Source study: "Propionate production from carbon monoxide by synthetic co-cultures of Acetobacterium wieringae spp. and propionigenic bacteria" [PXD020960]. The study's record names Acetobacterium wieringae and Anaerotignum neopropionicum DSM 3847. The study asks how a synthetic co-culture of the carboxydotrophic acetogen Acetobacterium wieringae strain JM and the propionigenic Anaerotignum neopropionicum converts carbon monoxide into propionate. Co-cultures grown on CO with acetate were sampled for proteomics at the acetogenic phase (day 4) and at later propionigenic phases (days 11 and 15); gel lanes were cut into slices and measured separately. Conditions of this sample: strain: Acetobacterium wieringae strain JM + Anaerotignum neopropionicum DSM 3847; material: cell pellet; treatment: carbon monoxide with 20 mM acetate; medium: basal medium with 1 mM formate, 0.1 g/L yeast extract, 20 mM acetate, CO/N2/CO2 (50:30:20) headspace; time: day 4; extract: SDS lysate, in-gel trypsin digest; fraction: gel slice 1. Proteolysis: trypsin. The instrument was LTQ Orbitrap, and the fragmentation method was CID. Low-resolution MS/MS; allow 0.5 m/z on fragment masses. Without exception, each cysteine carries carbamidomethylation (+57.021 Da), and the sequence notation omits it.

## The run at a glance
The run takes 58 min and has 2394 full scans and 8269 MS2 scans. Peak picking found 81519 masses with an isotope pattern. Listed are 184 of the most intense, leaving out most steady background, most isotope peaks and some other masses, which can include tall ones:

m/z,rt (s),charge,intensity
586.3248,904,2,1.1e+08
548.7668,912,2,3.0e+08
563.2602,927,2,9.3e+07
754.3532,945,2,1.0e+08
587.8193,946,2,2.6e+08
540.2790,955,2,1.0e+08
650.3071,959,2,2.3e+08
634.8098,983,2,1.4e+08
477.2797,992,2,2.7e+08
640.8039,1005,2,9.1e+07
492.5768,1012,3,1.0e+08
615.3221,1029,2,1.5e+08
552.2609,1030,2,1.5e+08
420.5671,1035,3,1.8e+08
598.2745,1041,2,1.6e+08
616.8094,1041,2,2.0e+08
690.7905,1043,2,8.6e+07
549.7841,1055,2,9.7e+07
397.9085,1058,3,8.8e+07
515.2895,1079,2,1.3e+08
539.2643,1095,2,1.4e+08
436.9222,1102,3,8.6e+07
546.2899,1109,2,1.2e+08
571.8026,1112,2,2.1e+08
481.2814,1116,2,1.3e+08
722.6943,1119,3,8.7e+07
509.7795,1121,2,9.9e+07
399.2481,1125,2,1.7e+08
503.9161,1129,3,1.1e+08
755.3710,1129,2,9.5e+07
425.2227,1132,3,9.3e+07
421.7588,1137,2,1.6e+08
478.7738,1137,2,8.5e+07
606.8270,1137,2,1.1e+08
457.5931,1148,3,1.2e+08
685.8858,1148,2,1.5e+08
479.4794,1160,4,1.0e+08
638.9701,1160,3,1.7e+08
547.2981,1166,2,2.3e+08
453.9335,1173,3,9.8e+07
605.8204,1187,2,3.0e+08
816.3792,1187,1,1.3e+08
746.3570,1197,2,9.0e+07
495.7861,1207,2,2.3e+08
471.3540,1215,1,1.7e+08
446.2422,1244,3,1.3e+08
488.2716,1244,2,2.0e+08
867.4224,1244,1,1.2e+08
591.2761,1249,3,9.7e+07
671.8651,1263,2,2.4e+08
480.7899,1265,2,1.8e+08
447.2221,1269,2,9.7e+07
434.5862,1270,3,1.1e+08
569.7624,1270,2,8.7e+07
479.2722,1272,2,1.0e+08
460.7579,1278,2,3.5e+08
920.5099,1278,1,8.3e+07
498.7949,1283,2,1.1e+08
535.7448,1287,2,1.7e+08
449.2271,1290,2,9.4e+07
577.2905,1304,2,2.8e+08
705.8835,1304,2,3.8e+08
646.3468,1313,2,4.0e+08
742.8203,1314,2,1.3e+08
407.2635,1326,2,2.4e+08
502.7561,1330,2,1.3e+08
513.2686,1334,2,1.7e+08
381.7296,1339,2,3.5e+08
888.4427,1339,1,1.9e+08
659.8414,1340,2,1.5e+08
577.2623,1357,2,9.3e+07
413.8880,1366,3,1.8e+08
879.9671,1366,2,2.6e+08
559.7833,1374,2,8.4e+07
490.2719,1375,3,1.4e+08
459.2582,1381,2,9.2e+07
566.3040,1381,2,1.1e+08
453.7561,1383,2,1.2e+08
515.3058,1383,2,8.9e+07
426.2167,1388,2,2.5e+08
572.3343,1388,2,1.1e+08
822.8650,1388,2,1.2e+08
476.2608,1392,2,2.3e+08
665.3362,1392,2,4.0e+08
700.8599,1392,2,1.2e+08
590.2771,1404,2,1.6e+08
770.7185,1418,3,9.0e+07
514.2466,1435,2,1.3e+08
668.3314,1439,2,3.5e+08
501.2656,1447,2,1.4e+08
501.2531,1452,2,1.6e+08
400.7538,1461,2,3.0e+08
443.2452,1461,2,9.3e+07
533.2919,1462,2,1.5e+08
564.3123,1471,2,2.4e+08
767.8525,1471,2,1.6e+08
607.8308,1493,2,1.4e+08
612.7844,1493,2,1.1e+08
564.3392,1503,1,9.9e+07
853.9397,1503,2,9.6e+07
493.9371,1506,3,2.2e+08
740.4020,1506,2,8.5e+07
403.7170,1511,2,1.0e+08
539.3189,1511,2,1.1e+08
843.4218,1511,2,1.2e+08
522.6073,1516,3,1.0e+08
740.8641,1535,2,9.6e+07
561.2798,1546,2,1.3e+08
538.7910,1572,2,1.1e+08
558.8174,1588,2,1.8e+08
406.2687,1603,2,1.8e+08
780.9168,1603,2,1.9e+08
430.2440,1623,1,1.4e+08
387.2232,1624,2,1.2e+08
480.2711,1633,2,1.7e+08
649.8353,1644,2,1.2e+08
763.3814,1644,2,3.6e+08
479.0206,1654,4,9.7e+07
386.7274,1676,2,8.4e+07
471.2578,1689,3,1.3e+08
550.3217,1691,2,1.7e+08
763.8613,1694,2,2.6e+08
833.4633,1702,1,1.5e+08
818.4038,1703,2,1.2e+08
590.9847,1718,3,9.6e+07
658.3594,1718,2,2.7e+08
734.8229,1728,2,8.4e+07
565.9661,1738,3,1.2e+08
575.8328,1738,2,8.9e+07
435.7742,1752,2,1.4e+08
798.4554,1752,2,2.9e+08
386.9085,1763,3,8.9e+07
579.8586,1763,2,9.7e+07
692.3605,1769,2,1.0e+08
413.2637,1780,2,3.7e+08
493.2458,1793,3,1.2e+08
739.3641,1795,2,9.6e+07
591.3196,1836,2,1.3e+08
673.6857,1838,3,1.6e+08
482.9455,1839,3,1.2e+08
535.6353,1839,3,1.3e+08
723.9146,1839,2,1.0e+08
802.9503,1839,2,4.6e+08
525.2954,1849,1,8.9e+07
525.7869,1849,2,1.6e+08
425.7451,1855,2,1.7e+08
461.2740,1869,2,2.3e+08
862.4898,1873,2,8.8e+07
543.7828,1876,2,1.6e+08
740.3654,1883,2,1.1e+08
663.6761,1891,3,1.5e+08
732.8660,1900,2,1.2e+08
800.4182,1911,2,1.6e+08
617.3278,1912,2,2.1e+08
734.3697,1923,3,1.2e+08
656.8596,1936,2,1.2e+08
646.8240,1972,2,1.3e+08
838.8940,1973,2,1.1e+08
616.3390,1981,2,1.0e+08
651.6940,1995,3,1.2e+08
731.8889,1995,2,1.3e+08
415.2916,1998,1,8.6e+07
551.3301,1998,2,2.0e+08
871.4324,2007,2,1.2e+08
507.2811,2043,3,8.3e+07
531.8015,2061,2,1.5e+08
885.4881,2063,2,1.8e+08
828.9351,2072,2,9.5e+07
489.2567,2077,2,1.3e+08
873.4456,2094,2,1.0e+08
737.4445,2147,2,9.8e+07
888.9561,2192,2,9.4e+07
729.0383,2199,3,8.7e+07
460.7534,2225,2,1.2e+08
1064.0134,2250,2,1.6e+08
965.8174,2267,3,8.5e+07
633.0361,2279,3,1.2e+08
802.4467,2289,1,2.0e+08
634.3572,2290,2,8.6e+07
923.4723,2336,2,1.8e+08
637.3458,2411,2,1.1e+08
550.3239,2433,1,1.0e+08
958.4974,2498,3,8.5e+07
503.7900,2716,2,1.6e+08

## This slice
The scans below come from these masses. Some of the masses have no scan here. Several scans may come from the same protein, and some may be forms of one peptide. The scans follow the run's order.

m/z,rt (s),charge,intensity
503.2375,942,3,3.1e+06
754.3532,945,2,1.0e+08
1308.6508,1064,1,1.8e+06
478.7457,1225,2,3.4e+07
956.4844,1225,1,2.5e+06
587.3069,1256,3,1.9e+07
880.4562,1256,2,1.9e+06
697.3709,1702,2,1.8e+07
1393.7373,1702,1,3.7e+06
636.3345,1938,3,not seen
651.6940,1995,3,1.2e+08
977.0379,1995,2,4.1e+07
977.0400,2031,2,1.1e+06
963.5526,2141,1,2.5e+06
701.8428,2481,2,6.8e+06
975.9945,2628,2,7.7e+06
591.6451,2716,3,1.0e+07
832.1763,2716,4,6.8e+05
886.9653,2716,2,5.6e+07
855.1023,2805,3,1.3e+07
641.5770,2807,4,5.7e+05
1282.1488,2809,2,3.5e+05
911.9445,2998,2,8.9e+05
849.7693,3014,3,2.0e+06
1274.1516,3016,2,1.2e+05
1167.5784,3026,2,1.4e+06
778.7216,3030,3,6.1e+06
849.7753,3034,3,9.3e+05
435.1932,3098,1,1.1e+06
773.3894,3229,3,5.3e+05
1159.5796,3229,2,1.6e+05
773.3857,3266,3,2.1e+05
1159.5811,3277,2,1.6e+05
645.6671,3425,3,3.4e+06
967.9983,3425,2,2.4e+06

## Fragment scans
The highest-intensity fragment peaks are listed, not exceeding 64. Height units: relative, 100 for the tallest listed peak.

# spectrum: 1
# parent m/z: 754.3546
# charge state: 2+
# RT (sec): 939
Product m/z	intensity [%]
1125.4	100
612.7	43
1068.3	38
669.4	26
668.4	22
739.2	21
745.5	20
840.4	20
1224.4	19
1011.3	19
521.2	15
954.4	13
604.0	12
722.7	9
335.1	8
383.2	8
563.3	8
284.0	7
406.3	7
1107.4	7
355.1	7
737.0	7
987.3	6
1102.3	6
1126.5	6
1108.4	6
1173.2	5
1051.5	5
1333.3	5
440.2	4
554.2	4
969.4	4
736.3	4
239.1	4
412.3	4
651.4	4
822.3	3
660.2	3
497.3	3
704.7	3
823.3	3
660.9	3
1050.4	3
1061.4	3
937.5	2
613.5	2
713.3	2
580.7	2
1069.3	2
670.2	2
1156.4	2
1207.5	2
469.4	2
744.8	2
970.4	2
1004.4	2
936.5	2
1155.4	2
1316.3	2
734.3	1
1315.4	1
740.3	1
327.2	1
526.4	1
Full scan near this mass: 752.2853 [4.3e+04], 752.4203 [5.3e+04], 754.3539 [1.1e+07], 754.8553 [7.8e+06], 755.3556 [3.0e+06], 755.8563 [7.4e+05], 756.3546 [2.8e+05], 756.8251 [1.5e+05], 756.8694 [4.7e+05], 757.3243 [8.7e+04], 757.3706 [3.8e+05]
Explained peaks: {"335.1": "y2", "406.3": "y3", "521.2": "y4", "739.2": "y6", "954.4": "y8", "1011.3": "y9", "1068.3": "y10", "1125.4": "y11", "563.3": "y11++", "1224.4": "y12", "612.7": "y12++", "669.4": "y13++", "704.7": "y14++", "284.0": "b3", "383.2": "b4", "440.2": "b5", "497.3": "b6", "668.4": "b8", "987.3": "b11", "1102.3": "b12", "937.5": "y8-NH3", "1050.4": "y10-H2O", "1051.5": "y10-NH3", "1107.4": "y11-H2O", "604.0": "y12-H2O++", "651.4": "b8-NH3", "969.4": "b11-H2O", "355.1": "a4", "412.3": "a5", "840.4": "y7 or b10", "745.5": "parent-H2O++", "740.3": "y6 isotope", "1069.3": "y10 isotope", "1126.5": "y11 isotope"}
Best match: VAIVGGGNTAM(ox)DACR
How sure: confident
Protein: Molybdopterin-dependent oxidoreductase (FXB42_01835, A0A5D0WW32)

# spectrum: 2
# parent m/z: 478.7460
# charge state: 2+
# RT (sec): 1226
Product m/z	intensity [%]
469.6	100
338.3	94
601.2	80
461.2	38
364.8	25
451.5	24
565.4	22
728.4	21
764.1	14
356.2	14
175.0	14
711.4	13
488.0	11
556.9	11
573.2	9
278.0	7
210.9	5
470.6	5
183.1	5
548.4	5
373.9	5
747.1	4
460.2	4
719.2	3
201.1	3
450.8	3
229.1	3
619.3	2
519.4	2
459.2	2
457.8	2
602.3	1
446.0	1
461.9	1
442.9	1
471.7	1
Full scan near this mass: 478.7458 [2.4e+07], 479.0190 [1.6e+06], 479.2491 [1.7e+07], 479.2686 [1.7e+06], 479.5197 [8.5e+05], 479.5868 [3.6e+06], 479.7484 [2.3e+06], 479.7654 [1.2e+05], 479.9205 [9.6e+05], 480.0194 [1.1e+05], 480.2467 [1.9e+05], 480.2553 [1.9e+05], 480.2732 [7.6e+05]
Explained peaks: {"175.0": "y1", "338.3": "y2", "451.5": "y3", "565.4": "y4", "728.4": "y5", "364.8": "y5++", "229.1": "b2", "619.3": "b5", "548.4": "y4-NH3", "711.4": "y5-NH3", "201.1": "a2", "469.6": "parent-H2O++"}
Best match: EVYNIYR
How sure: confident
Protein: Molybdopterin-dependent oxidoreductase (FXB42_01835, A0A5D0WW32)

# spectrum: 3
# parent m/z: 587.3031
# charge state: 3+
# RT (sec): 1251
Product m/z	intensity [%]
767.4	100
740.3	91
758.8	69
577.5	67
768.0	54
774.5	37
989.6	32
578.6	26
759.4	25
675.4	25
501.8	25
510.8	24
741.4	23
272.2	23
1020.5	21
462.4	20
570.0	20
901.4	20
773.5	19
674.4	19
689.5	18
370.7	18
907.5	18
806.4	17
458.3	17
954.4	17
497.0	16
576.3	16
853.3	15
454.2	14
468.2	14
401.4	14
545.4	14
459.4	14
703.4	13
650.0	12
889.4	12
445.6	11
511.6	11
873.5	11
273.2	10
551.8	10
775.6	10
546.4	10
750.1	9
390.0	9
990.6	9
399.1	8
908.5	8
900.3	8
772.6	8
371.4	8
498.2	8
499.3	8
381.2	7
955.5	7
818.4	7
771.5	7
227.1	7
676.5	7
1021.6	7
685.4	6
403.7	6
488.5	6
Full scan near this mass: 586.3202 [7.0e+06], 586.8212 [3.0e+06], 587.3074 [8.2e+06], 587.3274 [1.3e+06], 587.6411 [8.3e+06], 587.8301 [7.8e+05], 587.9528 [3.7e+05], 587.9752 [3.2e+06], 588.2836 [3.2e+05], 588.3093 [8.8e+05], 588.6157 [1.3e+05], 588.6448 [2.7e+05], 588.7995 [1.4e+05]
Explained peaks: {"462.4": "y4", "577.5": "y5", "740.3": "y6", "370.7": "y6++", "853.3": "y7", "954.4": "y8", "703.4": "y13++", "767.4": "y14++", "806.4": "b8", "403.7": "b8++", "907.5": "b9", "454.2": "b9++", "1020.5": "b10", "510.8": "b10++", "650.0": "b12++", "685.4": "b13++", "758.8": "b14++", "501.8": "b10-H2O++", "750.1": "b14-H2O++", "578.6": "y5 isotope", "741.4": "y6 isotope", "908.5": "b9 isotope", "955.5": "y8 isotope", "1021.6": "b10 isotope"}
Best match: LIQSGHAVTIYDAM(ox)PK
How sure: fairly confident
Protein: Molybdopterin-dependent oxidoreductase (FXB42_01835, A0A5D0WW32)

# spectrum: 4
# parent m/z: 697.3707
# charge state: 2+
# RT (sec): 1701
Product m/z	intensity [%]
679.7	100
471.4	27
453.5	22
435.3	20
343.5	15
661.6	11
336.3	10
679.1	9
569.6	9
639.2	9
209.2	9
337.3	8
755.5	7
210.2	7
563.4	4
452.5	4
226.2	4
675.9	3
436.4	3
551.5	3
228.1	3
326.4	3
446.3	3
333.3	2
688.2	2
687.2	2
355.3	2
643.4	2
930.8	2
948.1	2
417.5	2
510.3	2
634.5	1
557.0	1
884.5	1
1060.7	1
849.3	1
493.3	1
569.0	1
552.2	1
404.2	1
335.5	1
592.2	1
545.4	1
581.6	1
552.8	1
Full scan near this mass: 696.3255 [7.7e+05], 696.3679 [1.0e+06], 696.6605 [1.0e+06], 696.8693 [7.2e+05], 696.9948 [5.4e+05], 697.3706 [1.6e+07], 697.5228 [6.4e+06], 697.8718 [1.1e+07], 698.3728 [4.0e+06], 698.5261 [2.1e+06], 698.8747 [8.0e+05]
Explained peaks: {"333.3": "y3", "446.3": "y4", "755.5": "y7", "639.2": "b6"}
Best match: (pyro)-QVANNEPIVLGEK
How sure: fairly confident
Protein: Molybdopterin-dependent oxidoreductase (FXB42_01835, A0A5D0WW32)

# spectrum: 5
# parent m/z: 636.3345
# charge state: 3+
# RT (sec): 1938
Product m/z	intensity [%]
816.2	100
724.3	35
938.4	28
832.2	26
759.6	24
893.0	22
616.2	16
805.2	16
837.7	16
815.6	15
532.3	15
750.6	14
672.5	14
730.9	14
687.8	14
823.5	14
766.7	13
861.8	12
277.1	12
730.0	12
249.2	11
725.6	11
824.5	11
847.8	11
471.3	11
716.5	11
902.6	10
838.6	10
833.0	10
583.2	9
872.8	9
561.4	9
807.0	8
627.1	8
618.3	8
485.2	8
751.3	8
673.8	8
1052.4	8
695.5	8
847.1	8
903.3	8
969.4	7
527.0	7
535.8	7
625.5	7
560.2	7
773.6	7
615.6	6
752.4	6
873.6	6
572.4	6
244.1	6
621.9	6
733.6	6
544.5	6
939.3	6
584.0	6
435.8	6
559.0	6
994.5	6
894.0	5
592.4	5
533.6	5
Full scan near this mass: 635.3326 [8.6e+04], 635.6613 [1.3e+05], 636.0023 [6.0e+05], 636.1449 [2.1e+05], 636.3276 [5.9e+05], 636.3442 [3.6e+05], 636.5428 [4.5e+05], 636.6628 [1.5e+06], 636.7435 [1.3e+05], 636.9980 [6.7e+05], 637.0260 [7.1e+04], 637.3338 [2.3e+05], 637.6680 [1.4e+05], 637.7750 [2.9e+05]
Explained peaks: {"244.1": "y2", "561.4": "y5", "724.3": "y6", "938.4": "y8", "695.5": "y13++", "759.6": "y14++", "816.2": "y15++", "277.1": "b2", "435.8": "b8++", "969.4": "b9", "485.2": "b9++", "535.8": "b10++", "592.4": "b11++", "673.8": "b12++", "750.6": "y14-H2O++", "807.0": "y15-H2O++", "823.5": "b15-H2O++", "249.2": "a2", "939.3": "y8 isotope"}
Best match: YLIQSGHAVTIYDAMPK
How sure: confident
Protein: Molybdopterin-dependent oxidoreductase (FXB42_01835, A0A5D0WW32)

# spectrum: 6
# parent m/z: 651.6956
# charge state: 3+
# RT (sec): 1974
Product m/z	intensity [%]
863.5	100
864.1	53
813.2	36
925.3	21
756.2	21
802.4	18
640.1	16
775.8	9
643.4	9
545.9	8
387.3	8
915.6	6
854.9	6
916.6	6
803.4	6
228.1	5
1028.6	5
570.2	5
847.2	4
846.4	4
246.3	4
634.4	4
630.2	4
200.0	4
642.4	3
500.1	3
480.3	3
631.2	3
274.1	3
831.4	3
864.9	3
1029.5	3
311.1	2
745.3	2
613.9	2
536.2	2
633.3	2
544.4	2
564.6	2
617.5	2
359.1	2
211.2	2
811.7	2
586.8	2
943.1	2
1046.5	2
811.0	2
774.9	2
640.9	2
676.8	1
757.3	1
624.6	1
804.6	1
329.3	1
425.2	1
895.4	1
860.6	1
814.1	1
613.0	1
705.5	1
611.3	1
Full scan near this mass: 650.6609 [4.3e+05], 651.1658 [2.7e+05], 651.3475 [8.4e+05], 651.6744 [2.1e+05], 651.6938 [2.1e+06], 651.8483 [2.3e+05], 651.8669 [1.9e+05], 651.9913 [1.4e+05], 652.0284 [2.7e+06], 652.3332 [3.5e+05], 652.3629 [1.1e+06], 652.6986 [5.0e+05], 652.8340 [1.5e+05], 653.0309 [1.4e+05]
Explained peaks: {"246.3": "y2", "831.4": "y8", "480.3": "y9++", "756.2": "y14++", "813.2": "y15++", "863.5": "y16++", "613.9": "y17+++", "228.1": "b2"}
Best match: NLTNPIEVIKGDDGQIVK
How sure: confident
Protein: Molybdopterin-dependent oxidoreductase (FXB42_01835, A0A5D0WW32)

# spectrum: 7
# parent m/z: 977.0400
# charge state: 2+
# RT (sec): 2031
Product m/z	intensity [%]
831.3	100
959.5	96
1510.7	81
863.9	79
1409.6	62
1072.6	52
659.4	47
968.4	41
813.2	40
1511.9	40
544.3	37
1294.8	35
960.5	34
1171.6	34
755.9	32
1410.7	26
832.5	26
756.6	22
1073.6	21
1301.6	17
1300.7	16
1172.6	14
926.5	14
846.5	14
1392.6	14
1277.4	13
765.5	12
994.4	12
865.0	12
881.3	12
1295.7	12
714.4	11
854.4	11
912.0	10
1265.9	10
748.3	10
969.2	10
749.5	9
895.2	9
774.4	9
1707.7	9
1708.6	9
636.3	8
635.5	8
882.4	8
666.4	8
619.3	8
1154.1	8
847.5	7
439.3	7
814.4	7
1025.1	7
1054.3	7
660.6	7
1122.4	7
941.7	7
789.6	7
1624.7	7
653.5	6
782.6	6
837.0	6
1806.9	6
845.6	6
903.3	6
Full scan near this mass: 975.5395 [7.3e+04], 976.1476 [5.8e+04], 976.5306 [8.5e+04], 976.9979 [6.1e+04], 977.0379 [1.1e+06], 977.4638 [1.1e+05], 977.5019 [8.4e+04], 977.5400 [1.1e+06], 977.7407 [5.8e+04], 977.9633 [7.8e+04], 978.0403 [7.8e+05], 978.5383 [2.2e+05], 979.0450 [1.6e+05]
Same neutral mass as scan 6, at another charge. Recurring here: scan 6's y8, y14++, y15++ and y16++.
Explained peaks: {"544.3": "y5", "659.4": "y6", "774.4": "y7", "831.3": "y8", "959.5": "y9", "1072.6": "y10", "1171.6": "y11", "1300.7": "y12", "1510.7": "y14", "755.9": "y14++", "1624.7": "y15", "813.2": "y15++", "863.9": "y16++", "653.5": "b6", "881.3": "b8", "994.4": "b9", "1294.8": "b12", "1409.6": "b13", "1707.7": "b16", "1806.9": "b17", "636.3": "b6-NH3", "765.5": "b7-NH3", "1392.6": "b13-NH3", "854.4": "b16++ or y16-H2O++", "968.4": "parent-H2O++", "660.6": "y6 isotope", "832.5": "y8 isotope", "882.4": "b8 isotope", "960.5": "y9 isotope", "1073.6": "y10 isotope", "1172.6": "y11 isotope", "1295.7": "b12 isotope", "1410.7": "b13 isotope", "1511.9": "y14 isotope", "1708.6": "b16 isotope"}
Best match: NLTNPIEVIKGDDGQIVK
How sure: confident
Protein: Molybdopterin-dependent oxidoreductase (FXB42_01835, A0A5D0WW32)

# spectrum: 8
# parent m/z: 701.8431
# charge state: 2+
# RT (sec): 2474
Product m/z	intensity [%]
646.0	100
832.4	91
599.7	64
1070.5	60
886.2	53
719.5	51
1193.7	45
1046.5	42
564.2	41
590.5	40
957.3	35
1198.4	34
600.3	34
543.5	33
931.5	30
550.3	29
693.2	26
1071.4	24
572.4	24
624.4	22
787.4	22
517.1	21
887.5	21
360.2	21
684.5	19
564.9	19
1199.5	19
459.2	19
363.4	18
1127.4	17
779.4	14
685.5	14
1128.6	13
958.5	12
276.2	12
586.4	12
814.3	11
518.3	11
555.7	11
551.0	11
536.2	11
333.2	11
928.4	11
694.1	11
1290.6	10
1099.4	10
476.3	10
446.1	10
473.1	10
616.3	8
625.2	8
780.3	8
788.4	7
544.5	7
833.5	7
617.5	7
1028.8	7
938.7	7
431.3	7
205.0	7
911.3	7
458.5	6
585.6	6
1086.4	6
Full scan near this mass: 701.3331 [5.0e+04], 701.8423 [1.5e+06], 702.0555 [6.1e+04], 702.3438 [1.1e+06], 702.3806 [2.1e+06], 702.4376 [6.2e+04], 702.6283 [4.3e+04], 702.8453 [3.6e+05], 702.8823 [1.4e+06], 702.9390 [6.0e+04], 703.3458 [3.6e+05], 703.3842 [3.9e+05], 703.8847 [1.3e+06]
Explained peaks: {"205.0": "y1", "276.2": "y2", "333.2": "y3", "446.1": "y4", "517.1": "y5", "616.3": "y6", "779.4": "y7", "624.4": "b6", "787.4": "b7", "886.2": "b8", "957.3": "b9", "1070.5": "b10", "1127.4": "b11", "564.2": "b11++", "1198.4": "b12", "599.7": "b12++", "625.2": "b6 isotope", "780.3": "y7 isotope", "788.4": "b7 isotope", "958.5": "b9 isotope", "1071.4": "b10 isotope", "1128.6": "b11 isotope", "1199.5": "b12 isotope"}
Best match: NSHDAVYVALGAW
How sure: confident
Protein: Molybdopterin-dependent oxidoreductase (FXB42_01835, A0A5D0WW32)

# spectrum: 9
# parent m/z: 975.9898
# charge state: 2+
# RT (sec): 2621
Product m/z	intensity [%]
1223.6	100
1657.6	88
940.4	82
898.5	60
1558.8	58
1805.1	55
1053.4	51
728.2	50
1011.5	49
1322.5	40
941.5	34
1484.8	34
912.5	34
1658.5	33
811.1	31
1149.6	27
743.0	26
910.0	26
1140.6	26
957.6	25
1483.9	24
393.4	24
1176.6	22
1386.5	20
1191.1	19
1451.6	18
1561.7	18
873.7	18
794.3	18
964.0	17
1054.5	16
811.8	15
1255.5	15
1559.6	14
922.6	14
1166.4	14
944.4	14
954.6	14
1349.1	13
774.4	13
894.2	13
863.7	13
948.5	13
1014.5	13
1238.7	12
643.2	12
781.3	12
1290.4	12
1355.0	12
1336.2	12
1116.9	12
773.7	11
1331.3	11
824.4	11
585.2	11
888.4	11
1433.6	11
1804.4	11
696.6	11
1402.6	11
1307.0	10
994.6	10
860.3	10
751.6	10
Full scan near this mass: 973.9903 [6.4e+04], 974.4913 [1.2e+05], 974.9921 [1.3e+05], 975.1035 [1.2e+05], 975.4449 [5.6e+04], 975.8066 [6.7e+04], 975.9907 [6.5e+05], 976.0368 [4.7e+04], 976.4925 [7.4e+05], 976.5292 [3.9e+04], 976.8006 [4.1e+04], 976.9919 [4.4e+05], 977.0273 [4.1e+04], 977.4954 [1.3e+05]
Explained peaks: {"393.4": "y3", "811.1": "y7", "940.4": "y8", "1053.4": "y9", "1166.4": "y10", "1223.6": "y11", "1322.5": "y12", "1451.6": "y13", "728.2": "b7", "898.5": "b9", "1011.5": "b10", "1140.6": "b11", "1255.5": "b12", "1402.6": "b13", "1558.8": "b15", "1657.6": "b16", "794.3": "y7-NH3", "1149.6": "y10-NH3", "1433.6": "y13-H2O", "941.5": "y8 isotope", "1054.5": "y9 isotope", "1658.5": "b16 isotope"}
Best match: GVVDEEVGLIEDM(ox)GVVFK
How sure: confident
Protein: Molybdopterin-dependent oxidoreductase (FXB42_01835, A0A5D0WW32)

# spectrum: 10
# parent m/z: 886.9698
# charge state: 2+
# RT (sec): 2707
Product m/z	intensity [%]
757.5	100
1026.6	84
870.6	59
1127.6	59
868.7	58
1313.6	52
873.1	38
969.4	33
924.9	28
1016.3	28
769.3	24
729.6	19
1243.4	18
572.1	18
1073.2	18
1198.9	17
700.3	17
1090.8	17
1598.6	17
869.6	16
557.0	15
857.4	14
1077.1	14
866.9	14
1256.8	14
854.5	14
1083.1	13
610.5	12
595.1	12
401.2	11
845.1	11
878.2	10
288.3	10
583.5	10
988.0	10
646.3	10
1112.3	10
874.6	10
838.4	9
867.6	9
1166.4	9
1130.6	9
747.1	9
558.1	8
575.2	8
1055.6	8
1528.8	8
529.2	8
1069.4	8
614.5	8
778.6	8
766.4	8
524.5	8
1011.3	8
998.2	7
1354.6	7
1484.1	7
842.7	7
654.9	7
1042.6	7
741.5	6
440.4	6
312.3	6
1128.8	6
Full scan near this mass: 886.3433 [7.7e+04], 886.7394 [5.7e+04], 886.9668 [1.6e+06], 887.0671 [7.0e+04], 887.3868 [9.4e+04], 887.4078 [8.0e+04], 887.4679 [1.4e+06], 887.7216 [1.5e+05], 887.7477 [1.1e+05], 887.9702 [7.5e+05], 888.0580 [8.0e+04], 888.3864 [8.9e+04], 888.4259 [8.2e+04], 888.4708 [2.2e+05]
Explained peaks: {"288.3": "y2", "401.2": "y3", "700.3": "y6", "757.5": "y7", "870.6": "y8", "969.4": "y9", "1026.6": "y10", "1127.6": "y11", "1313.6": "y13", "575.2": "b5", "646.3": "b6", "747.1": "b7", "1016.3": "b10", "1073.2": "b11", "1130.6": "b12", "1243.4": "b13", "1598.6": "b16", "557.0": "b5-H2O", "998.2": "b10-H2O", "1112.3": "b12-H2O", "1354.6": "b14-H2O", "878.2": "parent-H2O++", "1128.8": "y11 isotope"}
Best match: CEGIDATGVIGGIELLR
How sure: confident
Protein: Molybdopterin-dependent oxidoreductase (FXB42_01835, A0A5D0WW32)

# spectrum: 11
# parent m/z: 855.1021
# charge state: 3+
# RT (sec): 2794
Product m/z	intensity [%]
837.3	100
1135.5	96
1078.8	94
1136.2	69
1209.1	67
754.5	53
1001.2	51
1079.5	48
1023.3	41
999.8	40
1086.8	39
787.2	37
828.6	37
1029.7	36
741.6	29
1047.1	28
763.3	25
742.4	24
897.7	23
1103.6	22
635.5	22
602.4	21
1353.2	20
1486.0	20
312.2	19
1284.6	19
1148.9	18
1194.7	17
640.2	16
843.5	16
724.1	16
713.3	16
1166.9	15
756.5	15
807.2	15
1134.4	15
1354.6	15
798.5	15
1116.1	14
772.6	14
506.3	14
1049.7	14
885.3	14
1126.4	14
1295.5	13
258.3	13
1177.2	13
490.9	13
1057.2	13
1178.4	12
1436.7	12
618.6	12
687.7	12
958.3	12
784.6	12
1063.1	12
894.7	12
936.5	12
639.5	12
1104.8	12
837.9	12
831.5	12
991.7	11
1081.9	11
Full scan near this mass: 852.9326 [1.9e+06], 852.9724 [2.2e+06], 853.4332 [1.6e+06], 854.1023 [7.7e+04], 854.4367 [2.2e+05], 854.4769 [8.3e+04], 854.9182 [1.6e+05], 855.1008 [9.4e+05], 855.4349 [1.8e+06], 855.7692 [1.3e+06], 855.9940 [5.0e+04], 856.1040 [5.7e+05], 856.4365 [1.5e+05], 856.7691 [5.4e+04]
Explained peaks: {"506.3": "y4", "1001.2": "b18++", "1029.7": "b19++", "1078.8": "b20++", "1135.5": "b21++", "1209.1": "b22++", "798.5": "b15-H2O++", "936.5": "b17++ or y17-H2O++"}
Best match: TKAEM(ox)PAEAIEIIEAEEEGVIFK
How sure: fairly confident
Protein: Molybdopterin-dependent oxidoreductase (FXB42_01835, A0A5D0WW32)

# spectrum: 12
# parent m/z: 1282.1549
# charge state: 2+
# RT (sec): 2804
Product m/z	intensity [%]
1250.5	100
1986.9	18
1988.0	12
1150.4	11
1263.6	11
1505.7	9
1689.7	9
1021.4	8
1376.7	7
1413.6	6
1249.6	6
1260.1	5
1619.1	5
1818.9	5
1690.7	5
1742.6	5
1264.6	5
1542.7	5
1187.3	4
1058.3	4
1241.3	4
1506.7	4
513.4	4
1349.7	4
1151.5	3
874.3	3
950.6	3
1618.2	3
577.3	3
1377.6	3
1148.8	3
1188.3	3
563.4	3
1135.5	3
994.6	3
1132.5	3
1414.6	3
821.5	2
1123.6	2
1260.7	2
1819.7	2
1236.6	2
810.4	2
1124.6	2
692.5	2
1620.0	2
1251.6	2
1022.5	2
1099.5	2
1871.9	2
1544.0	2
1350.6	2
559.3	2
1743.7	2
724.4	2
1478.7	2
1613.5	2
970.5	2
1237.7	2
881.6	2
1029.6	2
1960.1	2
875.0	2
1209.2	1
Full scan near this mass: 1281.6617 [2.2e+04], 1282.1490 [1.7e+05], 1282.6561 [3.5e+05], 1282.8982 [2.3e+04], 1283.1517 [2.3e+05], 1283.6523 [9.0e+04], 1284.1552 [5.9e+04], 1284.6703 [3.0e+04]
Explained peaks: {"563.4": "y5", "692.5": "y6", "821.5": "y7", "950.6": "y8", "1021.4": "y9", "1150.4": "y10", "1263.6": "y11", "1376.7": "y12", "1505.7": "y13", "1689.7": "y15", "1818.9": "y16", "1986.9": "y18", "577.3": "b5", "874.3": "b8", "1413.6": "b13", "1542.7": "b14", "1742.6": "b16", "1135.5": "b21++", "1132.5": "y10-H2O", "1022.5": "y9 isotope", "1151.5": "y10 isotope", "1264.6": "y11 isotope", "1377.6": "y12 isotope", "1414.6": "b13 isotope", "1506.7": "y13 isotope", "1690.7": "y15 isotope", "1743.7": "b16 isotope", "1819.7": "y16 isotope", "1988.0": "y18 isotope"}
Best match: TKAEM(ox)PAEAIEIIEAEEEGVIFK
How sure: confident
Protein: Molybdopterin-dependent oxidoreductase (FXB42_01835, A0A5D0WW32)

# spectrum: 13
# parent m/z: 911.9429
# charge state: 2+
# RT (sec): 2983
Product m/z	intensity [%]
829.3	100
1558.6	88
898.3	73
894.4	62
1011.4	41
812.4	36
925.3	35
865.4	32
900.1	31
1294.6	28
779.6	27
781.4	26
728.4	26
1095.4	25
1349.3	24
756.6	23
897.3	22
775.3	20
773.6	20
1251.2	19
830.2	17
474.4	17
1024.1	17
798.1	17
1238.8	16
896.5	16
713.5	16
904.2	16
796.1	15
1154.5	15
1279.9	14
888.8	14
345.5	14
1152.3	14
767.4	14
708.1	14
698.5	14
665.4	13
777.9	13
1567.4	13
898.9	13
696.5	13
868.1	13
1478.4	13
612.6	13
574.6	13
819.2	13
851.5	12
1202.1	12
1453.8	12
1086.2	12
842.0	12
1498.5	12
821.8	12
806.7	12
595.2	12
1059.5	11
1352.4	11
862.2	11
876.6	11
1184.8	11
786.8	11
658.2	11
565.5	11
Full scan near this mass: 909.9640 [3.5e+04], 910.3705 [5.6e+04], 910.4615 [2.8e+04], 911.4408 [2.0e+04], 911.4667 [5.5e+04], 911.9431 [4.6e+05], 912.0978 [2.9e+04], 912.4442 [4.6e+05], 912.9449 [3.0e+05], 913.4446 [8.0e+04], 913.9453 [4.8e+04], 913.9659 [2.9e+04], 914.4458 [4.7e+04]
Relative to scan 9, this peptide measures about 128.09 Da lighter. Shared peaks include that scan's b9, b10 and b15. Moved by the same mass: scan 9's y8 to 812.4 (y7 here), y9 to 925.3 (y8 here), y11 to 1095.4 (y10 here).
Explained peaks: {"812.4": "y7", "925.3": "y8", "1095.4": "y10", "898.3": "b9", "1011.4": "b10", "1558.6": "b15"}
Best match: GVVDEEVGLIEDM(ox)GVVF
How sure: tentative
Protein: Molybdopterin-dependent oxidoreductase (FXB42_01835, A0A5D0WW32), if the peptide is right

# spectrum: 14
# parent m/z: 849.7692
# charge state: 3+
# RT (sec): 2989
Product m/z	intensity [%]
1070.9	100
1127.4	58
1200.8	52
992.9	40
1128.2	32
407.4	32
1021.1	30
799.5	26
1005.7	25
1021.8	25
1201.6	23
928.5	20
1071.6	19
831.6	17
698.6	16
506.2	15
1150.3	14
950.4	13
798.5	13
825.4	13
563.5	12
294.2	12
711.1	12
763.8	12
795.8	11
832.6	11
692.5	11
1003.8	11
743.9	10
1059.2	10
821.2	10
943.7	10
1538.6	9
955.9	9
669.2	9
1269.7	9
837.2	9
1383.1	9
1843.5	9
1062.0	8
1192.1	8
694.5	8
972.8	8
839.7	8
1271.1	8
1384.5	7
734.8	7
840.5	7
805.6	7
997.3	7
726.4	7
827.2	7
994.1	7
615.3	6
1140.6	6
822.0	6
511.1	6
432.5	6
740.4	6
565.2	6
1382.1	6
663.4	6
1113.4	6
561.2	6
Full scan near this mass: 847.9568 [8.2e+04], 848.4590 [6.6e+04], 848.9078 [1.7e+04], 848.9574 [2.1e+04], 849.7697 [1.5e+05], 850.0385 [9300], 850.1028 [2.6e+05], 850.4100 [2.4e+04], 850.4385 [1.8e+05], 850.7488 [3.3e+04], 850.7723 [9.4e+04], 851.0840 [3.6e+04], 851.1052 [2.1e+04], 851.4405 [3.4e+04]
Against scan 11, the neutral mass is about 16.00 Da lighter. The peaks in common include that scan's y4. Shifted by that mass, divided by the ion's charge: that scan's b18++ to 992.9, b19++ to 1021.8, b20++ to 1070.9, b21++ to 1127.4, b22++ to 1200.8.
Explained peaks: {"294.2": "y2", "407.4": "y3", "506.2": "y4", "563.5": "y5", "692.5": "y6", "821.2": "y7", "950.4": "y8", "511.1": "y9++", "1150.3": "y10", "561.2": "b5", "763.8": "b14++", "799.5": "b15++", "928.5": "b17++", "992.9": "b18++", "1021.8": "b19++", "1070.9": "b20++", "1127.4": "b21++", "1200.8": "b22++", "1062.0": "b20-H2O++", "1192.1": "b22-H2O++"}
Best match: TKAEMPAEAIEIIEAEEEGVIFK
How sure: confident
Protein: Molybdopterin-dependent oxidoreductase (FXB42_01835, A0A5D0WW32)

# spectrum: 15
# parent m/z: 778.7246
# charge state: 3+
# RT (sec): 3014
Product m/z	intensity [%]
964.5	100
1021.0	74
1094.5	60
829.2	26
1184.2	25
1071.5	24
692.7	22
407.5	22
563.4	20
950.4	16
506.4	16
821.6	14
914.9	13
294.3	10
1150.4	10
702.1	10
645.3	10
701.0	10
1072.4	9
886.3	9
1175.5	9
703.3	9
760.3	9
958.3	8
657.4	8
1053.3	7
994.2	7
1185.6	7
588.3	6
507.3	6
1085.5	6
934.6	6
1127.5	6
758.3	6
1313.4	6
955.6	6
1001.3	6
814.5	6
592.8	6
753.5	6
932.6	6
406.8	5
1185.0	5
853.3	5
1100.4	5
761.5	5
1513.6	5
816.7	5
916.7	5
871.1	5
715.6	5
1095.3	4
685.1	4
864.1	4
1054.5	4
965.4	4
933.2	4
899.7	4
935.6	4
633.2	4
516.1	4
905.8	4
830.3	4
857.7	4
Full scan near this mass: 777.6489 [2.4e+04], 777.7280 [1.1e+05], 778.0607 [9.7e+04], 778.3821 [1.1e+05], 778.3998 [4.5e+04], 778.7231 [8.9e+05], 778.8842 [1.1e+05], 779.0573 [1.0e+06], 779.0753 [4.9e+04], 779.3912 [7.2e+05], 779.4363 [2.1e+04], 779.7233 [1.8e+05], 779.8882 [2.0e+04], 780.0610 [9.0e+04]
Compared with scan 11, this peptide measures about 229.13 Da lighter. Shared peaks include scan 11's y4. Moved by the same mass, divided by the ion's charge: scan 11's b18++ to 886.3 (b16++ here), b19++ to 914.9 (b17++ here), b20++ to 964.5 (b18++ here), b21++ to 1021.0 (b19++ here), b22++ to 1094.5 (b20++ here).
Explained peaks: {"294.3": "y2", "407.5": "y3", "506.4": "y4", "563.4": "y5", "821.6": "y7", "950.4": "y8", "1150.4": "y10", "753.5": "y13++", "994.2": "y18++", "516.1": "b5", "645.3": "b6", "829.2": "b8", "958.3": "b9", "1071.5": "b10", "592.8": "b11++", "657.4": "b12++", "1513.6": "b14", "886.3": "b16++", "914.9": "b17++", "964.5": "b18++", "1021.0": "b19++", "1094.5": "b20++", "932.6": "y8-H2O", "955.6": "b18-H2O++", "692.7": "b13++ or y6", "507.3": "y4 isotope", "830.3": "b8 isotope", "1072.4": "b10 isotope"}
Best match: AEM(ox)PAEAIEIIEAEEEGVIFK
How sure: confident
Protein: Molybdopterin-dependent oxidoreductase (FXB42_01835, A0A5D0WW32)

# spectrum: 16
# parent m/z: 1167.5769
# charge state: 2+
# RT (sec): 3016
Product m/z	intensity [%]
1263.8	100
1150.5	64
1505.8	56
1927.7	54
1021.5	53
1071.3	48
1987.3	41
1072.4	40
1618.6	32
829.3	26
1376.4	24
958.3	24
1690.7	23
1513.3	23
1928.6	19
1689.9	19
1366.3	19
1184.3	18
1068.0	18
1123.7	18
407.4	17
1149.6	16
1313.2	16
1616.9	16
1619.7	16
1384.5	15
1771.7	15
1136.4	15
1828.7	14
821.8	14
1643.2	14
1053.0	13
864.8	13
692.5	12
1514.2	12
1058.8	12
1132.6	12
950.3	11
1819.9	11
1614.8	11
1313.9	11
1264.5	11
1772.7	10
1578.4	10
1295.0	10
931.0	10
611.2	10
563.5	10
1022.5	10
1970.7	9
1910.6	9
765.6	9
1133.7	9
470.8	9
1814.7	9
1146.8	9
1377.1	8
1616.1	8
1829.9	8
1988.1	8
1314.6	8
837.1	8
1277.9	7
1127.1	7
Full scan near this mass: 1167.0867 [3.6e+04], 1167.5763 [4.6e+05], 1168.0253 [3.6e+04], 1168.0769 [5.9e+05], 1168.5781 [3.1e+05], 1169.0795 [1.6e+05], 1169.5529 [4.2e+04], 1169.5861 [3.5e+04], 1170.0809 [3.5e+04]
The same neutral mass as scan 15, in a different charge state and at about the same time. Recurring here: scan 15's b8, b9, b10, y5, y8 and y10.
Explained peaks: {"563.5": "y5", "692.5": "y6", "950.3": "y8", "1021.5": "y9", "1150.5": "y10", "1263.8": "y11", "1376.4": "y12", "1505.8": "y13", "1618.6": "y14", "1689.9": "y15", "1987.3": "y18", "829.3": "b8", "958.3": "b9", "1071.3": "b10", "1184.3": "b11", "1384.5": "b13", "1771.7": "b16", "1828.7": "b17", "1927.7": "b18", "1022.5": "y9 isotope", "1072.4": "b10 isotope", "1619.7": "y14 isotope", "1772.7": "b16 isotope", "1928.6": "b18 isotope", "1988.1": "y18 isotope"}
Best match: AEM(ox)PAEAIEIIEAEEEGVIFK
How sure: confident
Protein: Molybdopterin-dependent oxidoreductase (FXB42_01835, A0A5D0WW32)

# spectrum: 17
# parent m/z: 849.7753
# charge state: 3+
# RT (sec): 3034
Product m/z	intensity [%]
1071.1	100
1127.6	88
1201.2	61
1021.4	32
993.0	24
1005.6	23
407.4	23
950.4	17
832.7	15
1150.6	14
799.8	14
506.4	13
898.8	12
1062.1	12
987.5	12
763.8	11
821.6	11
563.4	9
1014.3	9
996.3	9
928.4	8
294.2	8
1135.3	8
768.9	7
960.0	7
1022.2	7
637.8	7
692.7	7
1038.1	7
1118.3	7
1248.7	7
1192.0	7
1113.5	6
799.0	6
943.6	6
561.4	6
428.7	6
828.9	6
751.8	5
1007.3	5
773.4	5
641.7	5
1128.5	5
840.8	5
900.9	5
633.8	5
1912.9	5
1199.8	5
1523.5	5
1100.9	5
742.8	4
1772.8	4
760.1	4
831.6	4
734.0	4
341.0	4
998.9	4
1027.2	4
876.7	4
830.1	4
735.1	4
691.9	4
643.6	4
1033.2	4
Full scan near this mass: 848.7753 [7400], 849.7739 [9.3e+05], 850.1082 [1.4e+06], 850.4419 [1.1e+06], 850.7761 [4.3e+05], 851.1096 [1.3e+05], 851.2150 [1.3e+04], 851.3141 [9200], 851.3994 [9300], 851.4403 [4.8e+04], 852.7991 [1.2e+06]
Same precursor as scan 14. Recurring here: scan 14's b22++, y2, y3, y4, y5, y7, y8 and y10.
Explained peaks: {"294.2": "y2", "407.4": "y3", "506.4": "y4", "563.4": "y5", "821.6": "y7", "950.4": "y8", "1150.6": "y10", "561.4": "b5", "763.8": "b14++", "799.8": "b15++", "928.4": "b17++", "993.0": "b18++", "1071.1": "b20++", "1127.6": "b21++", "1201.2": "b22++", "633.8": "b12-H2O++", "1062.1": "b20-H2O++", "1021.4": "y9 or b19++"}
Best match: TKAEMPAEAIEIIEAEEEGVIFK
How sure: fairly confident
Protein: Molybdopterin-dependent oxidoreductase (FXB42_01835, A0A5D0WW32)

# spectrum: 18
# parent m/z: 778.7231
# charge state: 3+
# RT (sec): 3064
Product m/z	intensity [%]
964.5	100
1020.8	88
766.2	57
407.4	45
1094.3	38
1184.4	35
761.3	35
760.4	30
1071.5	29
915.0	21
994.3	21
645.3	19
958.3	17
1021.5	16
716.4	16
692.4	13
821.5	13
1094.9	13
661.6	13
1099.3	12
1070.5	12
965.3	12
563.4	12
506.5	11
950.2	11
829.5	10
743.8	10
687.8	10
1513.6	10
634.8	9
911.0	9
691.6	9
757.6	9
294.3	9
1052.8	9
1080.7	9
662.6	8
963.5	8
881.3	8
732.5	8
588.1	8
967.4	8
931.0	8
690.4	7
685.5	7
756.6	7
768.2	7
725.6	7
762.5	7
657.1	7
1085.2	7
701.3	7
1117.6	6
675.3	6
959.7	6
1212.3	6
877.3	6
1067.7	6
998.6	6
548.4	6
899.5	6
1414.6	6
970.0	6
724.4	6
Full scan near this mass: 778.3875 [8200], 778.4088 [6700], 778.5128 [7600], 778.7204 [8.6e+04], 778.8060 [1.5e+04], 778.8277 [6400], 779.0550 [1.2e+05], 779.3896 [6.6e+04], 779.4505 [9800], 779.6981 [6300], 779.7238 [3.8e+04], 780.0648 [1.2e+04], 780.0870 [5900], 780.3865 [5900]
The same precursor as scan 15. Recurring here: scan 15's b18++, b19++, b20++, y2, y3, y5, y7 and y18++.
Explained peaks: {"294.3": "y2", "407.4": "y3", "563.4": "y5", "692.4": "y6", "821.5": "y7", "1021.5": "y9", "994.3": "y18++", "1067.7": "y19++", "645.3": "b6", "716.4": "b7", "829.5": "b8", "958.3": "b9", "1071.5": "b10", "757.6": "b14++", "915.0": "b17++", "964.5": "b18++", "1020.8": "b19++", "1094.3": "b20++"}
Best match: AEM(ox)PAEAIEIIEAEEEGVIFK
How sure: confident
Protein: Molybdopterin-dependent oxidoreductase (FXB42_01835, A0A5D0WW32)

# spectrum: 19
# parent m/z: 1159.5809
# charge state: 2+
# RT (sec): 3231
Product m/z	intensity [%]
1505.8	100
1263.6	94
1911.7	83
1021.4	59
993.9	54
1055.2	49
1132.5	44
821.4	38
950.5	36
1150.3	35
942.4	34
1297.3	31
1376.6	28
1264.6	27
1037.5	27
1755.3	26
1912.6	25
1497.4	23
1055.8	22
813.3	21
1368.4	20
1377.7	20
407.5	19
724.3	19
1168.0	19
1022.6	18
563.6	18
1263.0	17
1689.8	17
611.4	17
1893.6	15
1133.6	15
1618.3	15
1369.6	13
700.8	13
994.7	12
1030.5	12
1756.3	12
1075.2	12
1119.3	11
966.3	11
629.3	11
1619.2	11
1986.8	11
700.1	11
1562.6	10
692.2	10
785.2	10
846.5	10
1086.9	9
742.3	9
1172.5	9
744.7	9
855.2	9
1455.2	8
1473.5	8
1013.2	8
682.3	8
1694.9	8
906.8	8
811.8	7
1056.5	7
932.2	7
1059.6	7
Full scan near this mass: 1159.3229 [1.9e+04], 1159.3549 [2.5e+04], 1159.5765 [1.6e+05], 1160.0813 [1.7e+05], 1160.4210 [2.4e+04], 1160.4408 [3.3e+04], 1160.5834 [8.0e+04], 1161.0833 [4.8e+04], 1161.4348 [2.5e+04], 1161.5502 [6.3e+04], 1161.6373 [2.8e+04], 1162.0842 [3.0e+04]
Against scan 16, the neutral mass is about 15.99 Da lighter. The peaks in common include scan 16's y6, y8, y9, y11, y12, y13, y15 and y18. Moved by the same mass: scan 16's b8 to 813.3, b9 to 942.4, b10 to 1055.2, b13 to 1368.4, b18 to 1911.7.
Explained peaks: {"692.2": "y6", "821.4": "y7", "950.5": "y8", "1021.4": "y9", "1263.6": "y11", "1376.6": "y12", "1505.8": "y13", "1689.8": "y15", "1986.8": "y18", "993.9": "y18++", "1059.6": "y19++", "629.3": "b6", "700.1": "b7", "813.3": "b8", "942.4": "b9", "1055.2": "b10", "1297.3": "b12", "1368.4": "b13", "1497.4": "b14", "1911.7": "b18", "932.2": "y8-H2O", "611.4": "b6-H2O", "682.3": "b7-H2O", "1037.5": "b10-H2O", "785.2": "a8", "1022.6": "y9 isotope", "1264.6": "y11 isotope", "1377.7": "y12 isotope", "1912.6": "b18 isotope"}
Best match: AEMPAEAIEIIEAEEEGVIFK
How sure: confident
Protein: Molybdopterin-dependent oxidoreductase (FXB42_01835, A0A5D0WW32)

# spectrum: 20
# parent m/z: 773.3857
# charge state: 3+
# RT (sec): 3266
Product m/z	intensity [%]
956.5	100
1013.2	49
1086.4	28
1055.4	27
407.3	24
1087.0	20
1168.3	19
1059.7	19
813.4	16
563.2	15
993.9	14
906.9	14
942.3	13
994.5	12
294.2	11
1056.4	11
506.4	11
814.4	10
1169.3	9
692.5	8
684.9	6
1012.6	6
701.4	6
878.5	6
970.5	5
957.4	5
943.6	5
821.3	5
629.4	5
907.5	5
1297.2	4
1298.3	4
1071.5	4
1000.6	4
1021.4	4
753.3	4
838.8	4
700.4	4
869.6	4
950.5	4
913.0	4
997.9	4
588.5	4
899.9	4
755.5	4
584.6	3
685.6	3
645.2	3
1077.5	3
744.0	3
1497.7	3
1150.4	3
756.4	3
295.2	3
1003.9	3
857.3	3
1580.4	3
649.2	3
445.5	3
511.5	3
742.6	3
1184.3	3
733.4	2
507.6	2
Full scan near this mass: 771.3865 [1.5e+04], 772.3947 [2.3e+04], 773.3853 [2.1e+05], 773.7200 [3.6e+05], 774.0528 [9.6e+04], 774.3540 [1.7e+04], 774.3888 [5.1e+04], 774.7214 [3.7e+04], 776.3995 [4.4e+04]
The same neutral mass as scan 19, in a different charge state. Recurring here: scan 19's b10, b14, y6, y7, y8, y9, y18++ and y19++.
Explained peaks: {"294.2": "y2", "407.3": "y3", "506.4": "y4", "563.2": "y5", "692.5": "y6", "821.3": "y7", "950.5": "y8", "1021.4": "y9", "511.5": "y9++", "753.3": "y13++", "993.9": "y18++", "1059.7": "y19++", "629.4": "b6", "700.4": "b7", "813.4": "b8", "942.3": "b9", "1055.4": "b10", "649.2": "b12++", "684.9": "b13++", "1497.7": "b14", "878.5": "b16++", "906.9": "b17++", "956.5": "b18++", "1013.2": "b19++", "1086.4": "b20++", "869.6": "b16-H2O++", "1003.9": "b19-H2O++", "1077.5": "b20-H2O++", "814.4": "b8 isotope", "1056.4": "b10 isotope"}
Best match: AEMPAEAIEIIEAEEEGVIFK
How sure: confident
Protein: Molybdopterin-dependent oxidoreductase (FXB42_01835, A0A5D0WW32)

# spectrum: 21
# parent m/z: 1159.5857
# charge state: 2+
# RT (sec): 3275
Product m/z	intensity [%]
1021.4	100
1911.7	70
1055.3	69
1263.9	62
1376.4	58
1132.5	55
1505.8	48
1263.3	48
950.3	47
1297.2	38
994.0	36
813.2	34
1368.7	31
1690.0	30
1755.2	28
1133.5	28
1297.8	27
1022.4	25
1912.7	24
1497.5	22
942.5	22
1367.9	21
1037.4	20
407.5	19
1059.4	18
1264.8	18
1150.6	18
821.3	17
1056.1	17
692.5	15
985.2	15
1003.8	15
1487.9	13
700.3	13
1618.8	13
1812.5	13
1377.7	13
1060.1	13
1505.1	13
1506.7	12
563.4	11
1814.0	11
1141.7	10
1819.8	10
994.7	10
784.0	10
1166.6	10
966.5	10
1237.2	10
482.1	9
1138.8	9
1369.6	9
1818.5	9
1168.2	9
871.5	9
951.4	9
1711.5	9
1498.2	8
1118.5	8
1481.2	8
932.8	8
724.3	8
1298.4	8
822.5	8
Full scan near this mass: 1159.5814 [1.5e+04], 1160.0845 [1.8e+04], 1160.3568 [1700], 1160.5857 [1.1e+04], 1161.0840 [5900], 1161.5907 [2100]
Same precursor as scan 19. The peaks in common include that scan's y8, y9, y11, y12, y13, y15, y18++ and y19++.
Explained peaks: {"563.4": "y5", "821.3": "y7", "950.3": "y8", "1021.4": "y9", "1263.3": "y11", "1376.4": "y12", "1505.8": "y13", "1618.8": "y14", "1690.0": "y15", "994.0": "y18++", "1059.4": "y19++", "700.3": "b7", "813.2": "b8", "942.5": "b9", "1055.3": "b10", "1368.7": "b13", "1497.5": "b14", "1812.5": "b17", "1911.7": "b18", "482.1": "b5-H2O", "1037.4": "b10-H2O", "951.4": "y8 isotope", "1022.4": "y9 isotope", "1369.6": "b13 isotope", "1506.7": "y13 isotope", "1912.7": "b18 isotope"}
Best match: AEMPAEAIEIIEAEEEGVIFK
How sure: confident
Protein: Molybdopterin-dependent oxidoreductase (FXB42_01835, A0A5D0WW32)

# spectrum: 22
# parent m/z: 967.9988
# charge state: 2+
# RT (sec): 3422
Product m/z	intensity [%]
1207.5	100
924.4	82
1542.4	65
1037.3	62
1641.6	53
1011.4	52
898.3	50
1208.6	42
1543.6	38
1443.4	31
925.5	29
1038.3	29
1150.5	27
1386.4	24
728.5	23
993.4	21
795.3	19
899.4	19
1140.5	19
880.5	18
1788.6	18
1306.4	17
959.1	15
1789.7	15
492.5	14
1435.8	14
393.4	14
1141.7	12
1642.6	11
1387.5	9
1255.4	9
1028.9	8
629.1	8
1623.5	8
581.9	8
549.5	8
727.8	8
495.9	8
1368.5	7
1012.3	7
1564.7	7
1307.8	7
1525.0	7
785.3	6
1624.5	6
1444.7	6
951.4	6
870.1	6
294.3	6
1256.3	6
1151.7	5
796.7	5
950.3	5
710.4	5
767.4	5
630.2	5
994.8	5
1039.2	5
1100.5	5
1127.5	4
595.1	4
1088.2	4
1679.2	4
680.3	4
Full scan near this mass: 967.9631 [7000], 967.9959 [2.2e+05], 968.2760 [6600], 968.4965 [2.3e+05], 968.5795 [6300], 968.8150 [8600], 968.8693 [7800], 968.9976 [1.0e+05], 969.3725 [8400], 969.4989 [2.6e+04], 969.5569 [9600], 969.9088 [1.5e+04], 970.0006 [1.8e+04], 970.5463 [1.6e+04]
Relative to scan 9, the neutral mass is about 15.98 Da lighter. Recurring here: that scan's b9, b10, b11 and b12. Shifted by that mass: scan 9's b13 to 1386.4, b15 to 1542.4, b16 to 1641.6, y7 to 795.3, y8 to 924.4.
Explained peaks: {"680.3": "y6", "795.3": "y7", "924.4": "y8", "1037.3": "y9", "1150.5": "y10", "1207.5": "y11", "1306.4": "y12", "1435.8": "y13", "1564.7": "y14", "629.1": "b6", "785.3": "b8", "898.3": "b9", "1011.4": "b10", "1140.5": "b11", "1255.4": "b12", "1386.4": "b13", "1443.4": "b14", "1542.4": "b15", "1641.6": "b16", "1788.6": "b17", "767.4": "b8-H2O", "993.4": "b10-H2O", "1368.5": "b13-H2O", "1623.5": "b16-H2O", "959.1": "parent-H2O++", "899.4": "b9 isotope", "925.5": "y8 isotope", "1012.3": "b10 isotope", "1038.3": "y9 isotope", "1141.7": "b11 isotope", "1208.6": "y11 isotope", "1256.3": "b12 isotope", "1387.5": "b13 isotope", "1543.6": "b15 isotope", "1624.5": "b16-H2O isotope", "1642.6": "b16 isotope", "1789.7": "b17 isotope"}
Best match: GVVDEEVGLIEDMGVVFK
How sure: confident
Protein: Molybdopterin-dependent oxidoreductase (FXB42_01835, A0A5D0WW32)

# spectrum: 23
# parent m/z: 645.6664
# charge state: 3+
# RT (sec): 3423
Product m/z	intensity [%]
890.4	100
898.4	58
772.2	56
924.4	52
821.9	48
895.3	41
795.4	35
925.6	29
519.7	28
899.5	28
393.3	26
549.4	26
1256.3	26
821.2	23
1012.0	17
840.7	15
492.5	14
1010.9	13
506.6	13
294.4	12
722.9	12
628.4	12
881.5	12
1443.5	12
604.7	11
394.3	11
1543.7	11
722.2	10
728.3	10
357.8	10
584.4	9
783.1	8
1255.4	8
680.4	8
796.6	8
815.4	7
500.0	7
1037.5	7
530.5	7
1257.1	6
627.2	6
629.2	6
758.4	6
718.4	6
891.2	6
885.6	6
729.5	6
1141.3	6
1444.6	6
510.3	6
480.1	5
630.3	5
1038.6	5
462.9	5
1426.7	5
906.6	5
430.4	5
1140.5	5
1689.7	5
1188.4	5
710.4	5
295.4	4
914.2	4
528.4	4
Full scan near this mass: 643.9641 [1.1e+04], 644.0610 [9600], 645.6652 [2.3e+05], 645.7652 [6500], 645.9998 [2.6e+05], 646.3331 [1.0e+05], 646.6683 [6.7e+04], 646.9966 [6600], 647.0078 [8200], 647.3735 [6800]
Same neutral mass as scan 22, in a different charge state and at about the same time. The peaks in common include scan 22's b9, b11, b12, b14, y6, y7, y8 and y9.
Explained peaks: {"294.4": "y2", "393.3": "y3", "492.5": "y4", "549.4": "y5", "680.4": "y6", "795.4": "y7", "924.4": "y8", "462.9": "y8++", "1037.5": "y9", "519.7": "y9++", "604.7": "y11++", "718.4": "y13++", "783.1": "y14++", "840.7": "y15++", "890.4": "y16++", "728.3": "b7", "898.4": "b9", "506.6": "b10++", "1140.5": "b11", "1255.4": "b12", "628.4": "b12++", "1443.5": "b14", "722.2": "b14++", "772.2": "b15++", "821.9": "b16++", "895.3": "b17++", "906.6": "y8-H2O", "510.3": "y9-H2O++", "710.4": "b7-H2O", "729.5": "b7 isotope", "796.6": "y7 isotope", "899.5": "b9 isotope", "925.6": "y8 isotope", "1038.6": "y9 isotope", "1444.6": "b14 isotope"}
Best match: GVVDEEVGLIEDMGVVFK
How sure: confident
Protein: Molybdopterin-dependent oxidoreductase (FXB42_01835, A0A5D0WW32)

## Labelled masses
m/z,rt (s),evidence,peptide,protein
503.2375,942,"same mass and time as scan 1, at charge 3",VAIVGGGNTAM(ox)DACR,Molybdopterin-dependent oxidoreductase (A0A5D0WW32)
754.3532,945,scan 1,VAIVGGGNTAM(ox)DACR,Molybdopterin-dependent oxidoreductase (A0A5D0WW32)
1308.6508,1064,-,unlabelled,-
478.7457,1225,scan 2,EVYNIYR,Molybdopterin-dependent oxidoreductase (A0A5D0WW32)
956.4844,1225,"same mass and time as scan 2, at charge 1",EVYNIYR,Molybdopterin-dependent oxidoreductase (A0A5D0WW32)
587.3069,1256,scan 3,LIQSGHAVTIYDAM(ox)PK,Molybdopterin-dependent oxidoreductase (A0A5D0WW32)
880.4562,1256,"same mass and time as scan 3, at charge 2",LIQSGHAVTIYDAM(ox)PK,Molybdopterin-dependent oxidoreductase (A0A5D0WW32)
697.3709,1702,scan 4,(pyro)-QVANNEPIVLGEK,Molybdopterin-dependent oxidoreductase (A0A5D0WW32)
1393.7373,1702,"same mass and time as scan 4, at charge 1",(pyro)-QVANNEPIVLGEK,Molybdopterin-dependent oxidoreductase (A0A5D0WW32)
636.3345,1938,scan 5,YLIQSGHAVTIYDAMPK,Molybdopterin-dependent oxidoreductase (A0A5D0WW32)
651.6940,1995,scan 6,NLTNPIEVIKGDDGQIVK,Molybdopterin-dependent oxidoreductase (A0A5D0WW32)
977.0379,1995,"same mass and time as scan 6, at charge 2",NLTNPIEVIKGDDGQIVK,Molybdopterin-dependent oxidoreductase (A0A5D0WW32)
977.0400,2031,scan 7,NLTNPIEVIKGDDGQIVK,Molybdopterin-dependent oxidoreductase (A0A5D0WW32)
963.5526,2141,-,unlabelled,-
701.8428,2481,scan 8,NSHDAVYVALGAW,Molybdopterin-dependent oxidoreductase (A0A5D0WW32)
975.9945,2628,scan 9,GVVDEEVGLIEDM(ox)GVVFK,Molybdopterin-dependent oxidoreductase (A0A5D0WW32)
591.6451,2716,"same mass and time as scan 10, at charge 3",CEGIDATGVIGGIELLR,Molybdopterin-dependent oxidoreductase (A0A5D0WW32)
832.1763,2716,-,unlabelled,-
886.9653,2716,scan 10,CEGIDATGVIGGIELLR,Molybdopterin-dependent oxidoreductase (A0A5D0WW32)
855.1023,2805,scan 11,TKAEM(ox)PAEAIEIIEAEEEGVIFK,Molybdopterin-dependent oxidoreductase (A0A5D0WW32)
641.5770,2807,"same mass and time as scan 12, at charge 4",TKAEM(ox)PAEAIEIIEAEEEGVIFK,Molybdopterin-dependent oxidoreductase (A0A5D0WW32)
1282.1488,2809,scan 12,TKAEM(ox)PAEAIEIIEAEEEGVIFK,Molybdopterin-dependent oxidoreductase (A0A5D0WW32)
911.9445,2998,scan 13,GVVDEEVGLIEDM(ox)GVVF (uncertain),"Molybdopterin-dependent oxidoreductase (A0A5D0WW32), if the peptide is right"
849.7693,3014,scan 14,TKAEMPAEAIEIIEAEEEGVIFK,Molybdopterin-dependent oxidoreductase (A0A5D0WW32)
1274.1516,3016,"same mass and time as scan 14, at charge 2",TKAEMPAEAIEIIEAEEEGVIFK,Molybdopterin-dependent oxidoreductase (A0A5D0WW32)
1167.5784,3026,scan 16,AEM(ox)PAEAIEIIEAEEEGVIFK,Molybdopterin-dependent oxidoreductase (A0A5D0WW32)
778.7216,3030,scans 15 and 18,AEM(ox)PAEAIEIIEAEEEGVIFK,Molybdopterin-dependent oxidoreductase (A0A5D0WW32)
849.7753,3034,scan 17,TKAEMPAEAIEIIEAEEEGVIFK,Molybdopterin-dependent oxidoreductase (A0A5D0WW32)
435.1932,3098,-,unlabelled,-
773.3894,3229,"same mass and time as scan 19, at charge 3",AEMPAEAIEIIEAEEEGVIFK,Molybdopterin-dependent oxidoreductase (A0A5D0WW32)
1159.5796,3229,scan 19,AEMPAEAIEIIEAEEEGVIFK,Molybdopterin-dependent oxidoreductase (A0A5D0WW32)
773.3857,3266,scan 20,AEMPAEAIEIIEAEEEGVIFK,Molybdopterin-dependent oxidoreductase (A0A5D0WW32)
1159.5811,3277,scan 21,AEMPAEAIEIIEAEEEGVIFK,Molybdopterin-dependent oxidoreductase (A0A5D0WW32)
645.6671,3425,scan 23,GVVDEEVGLIEDMGVVFK,Molybdopterin-dependent oxidoreductase (A0A5D0WW32)
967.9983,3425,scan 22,GVVDEEVGLIEDMGVVFK,Molybdopterin-dependent oxidoreductase (A0A5D0WW32)

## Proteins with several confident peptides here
- Scans 1, 2, 3, 4, 5, 6, 7, 8, 9, 10, 11, 12, 14, 15, 16, 17, 18, 19, 20, 21, 22 and 23: 11 peptides of Molybdopterin-dependent oxidoreductase (FXB42_01835, A0A5D0WW32). These scans cover residues 210-226, 243-260, 276-288, 295-339, 348-354 and 356-396 of its 1171 residues. Scan 13 may belong here too.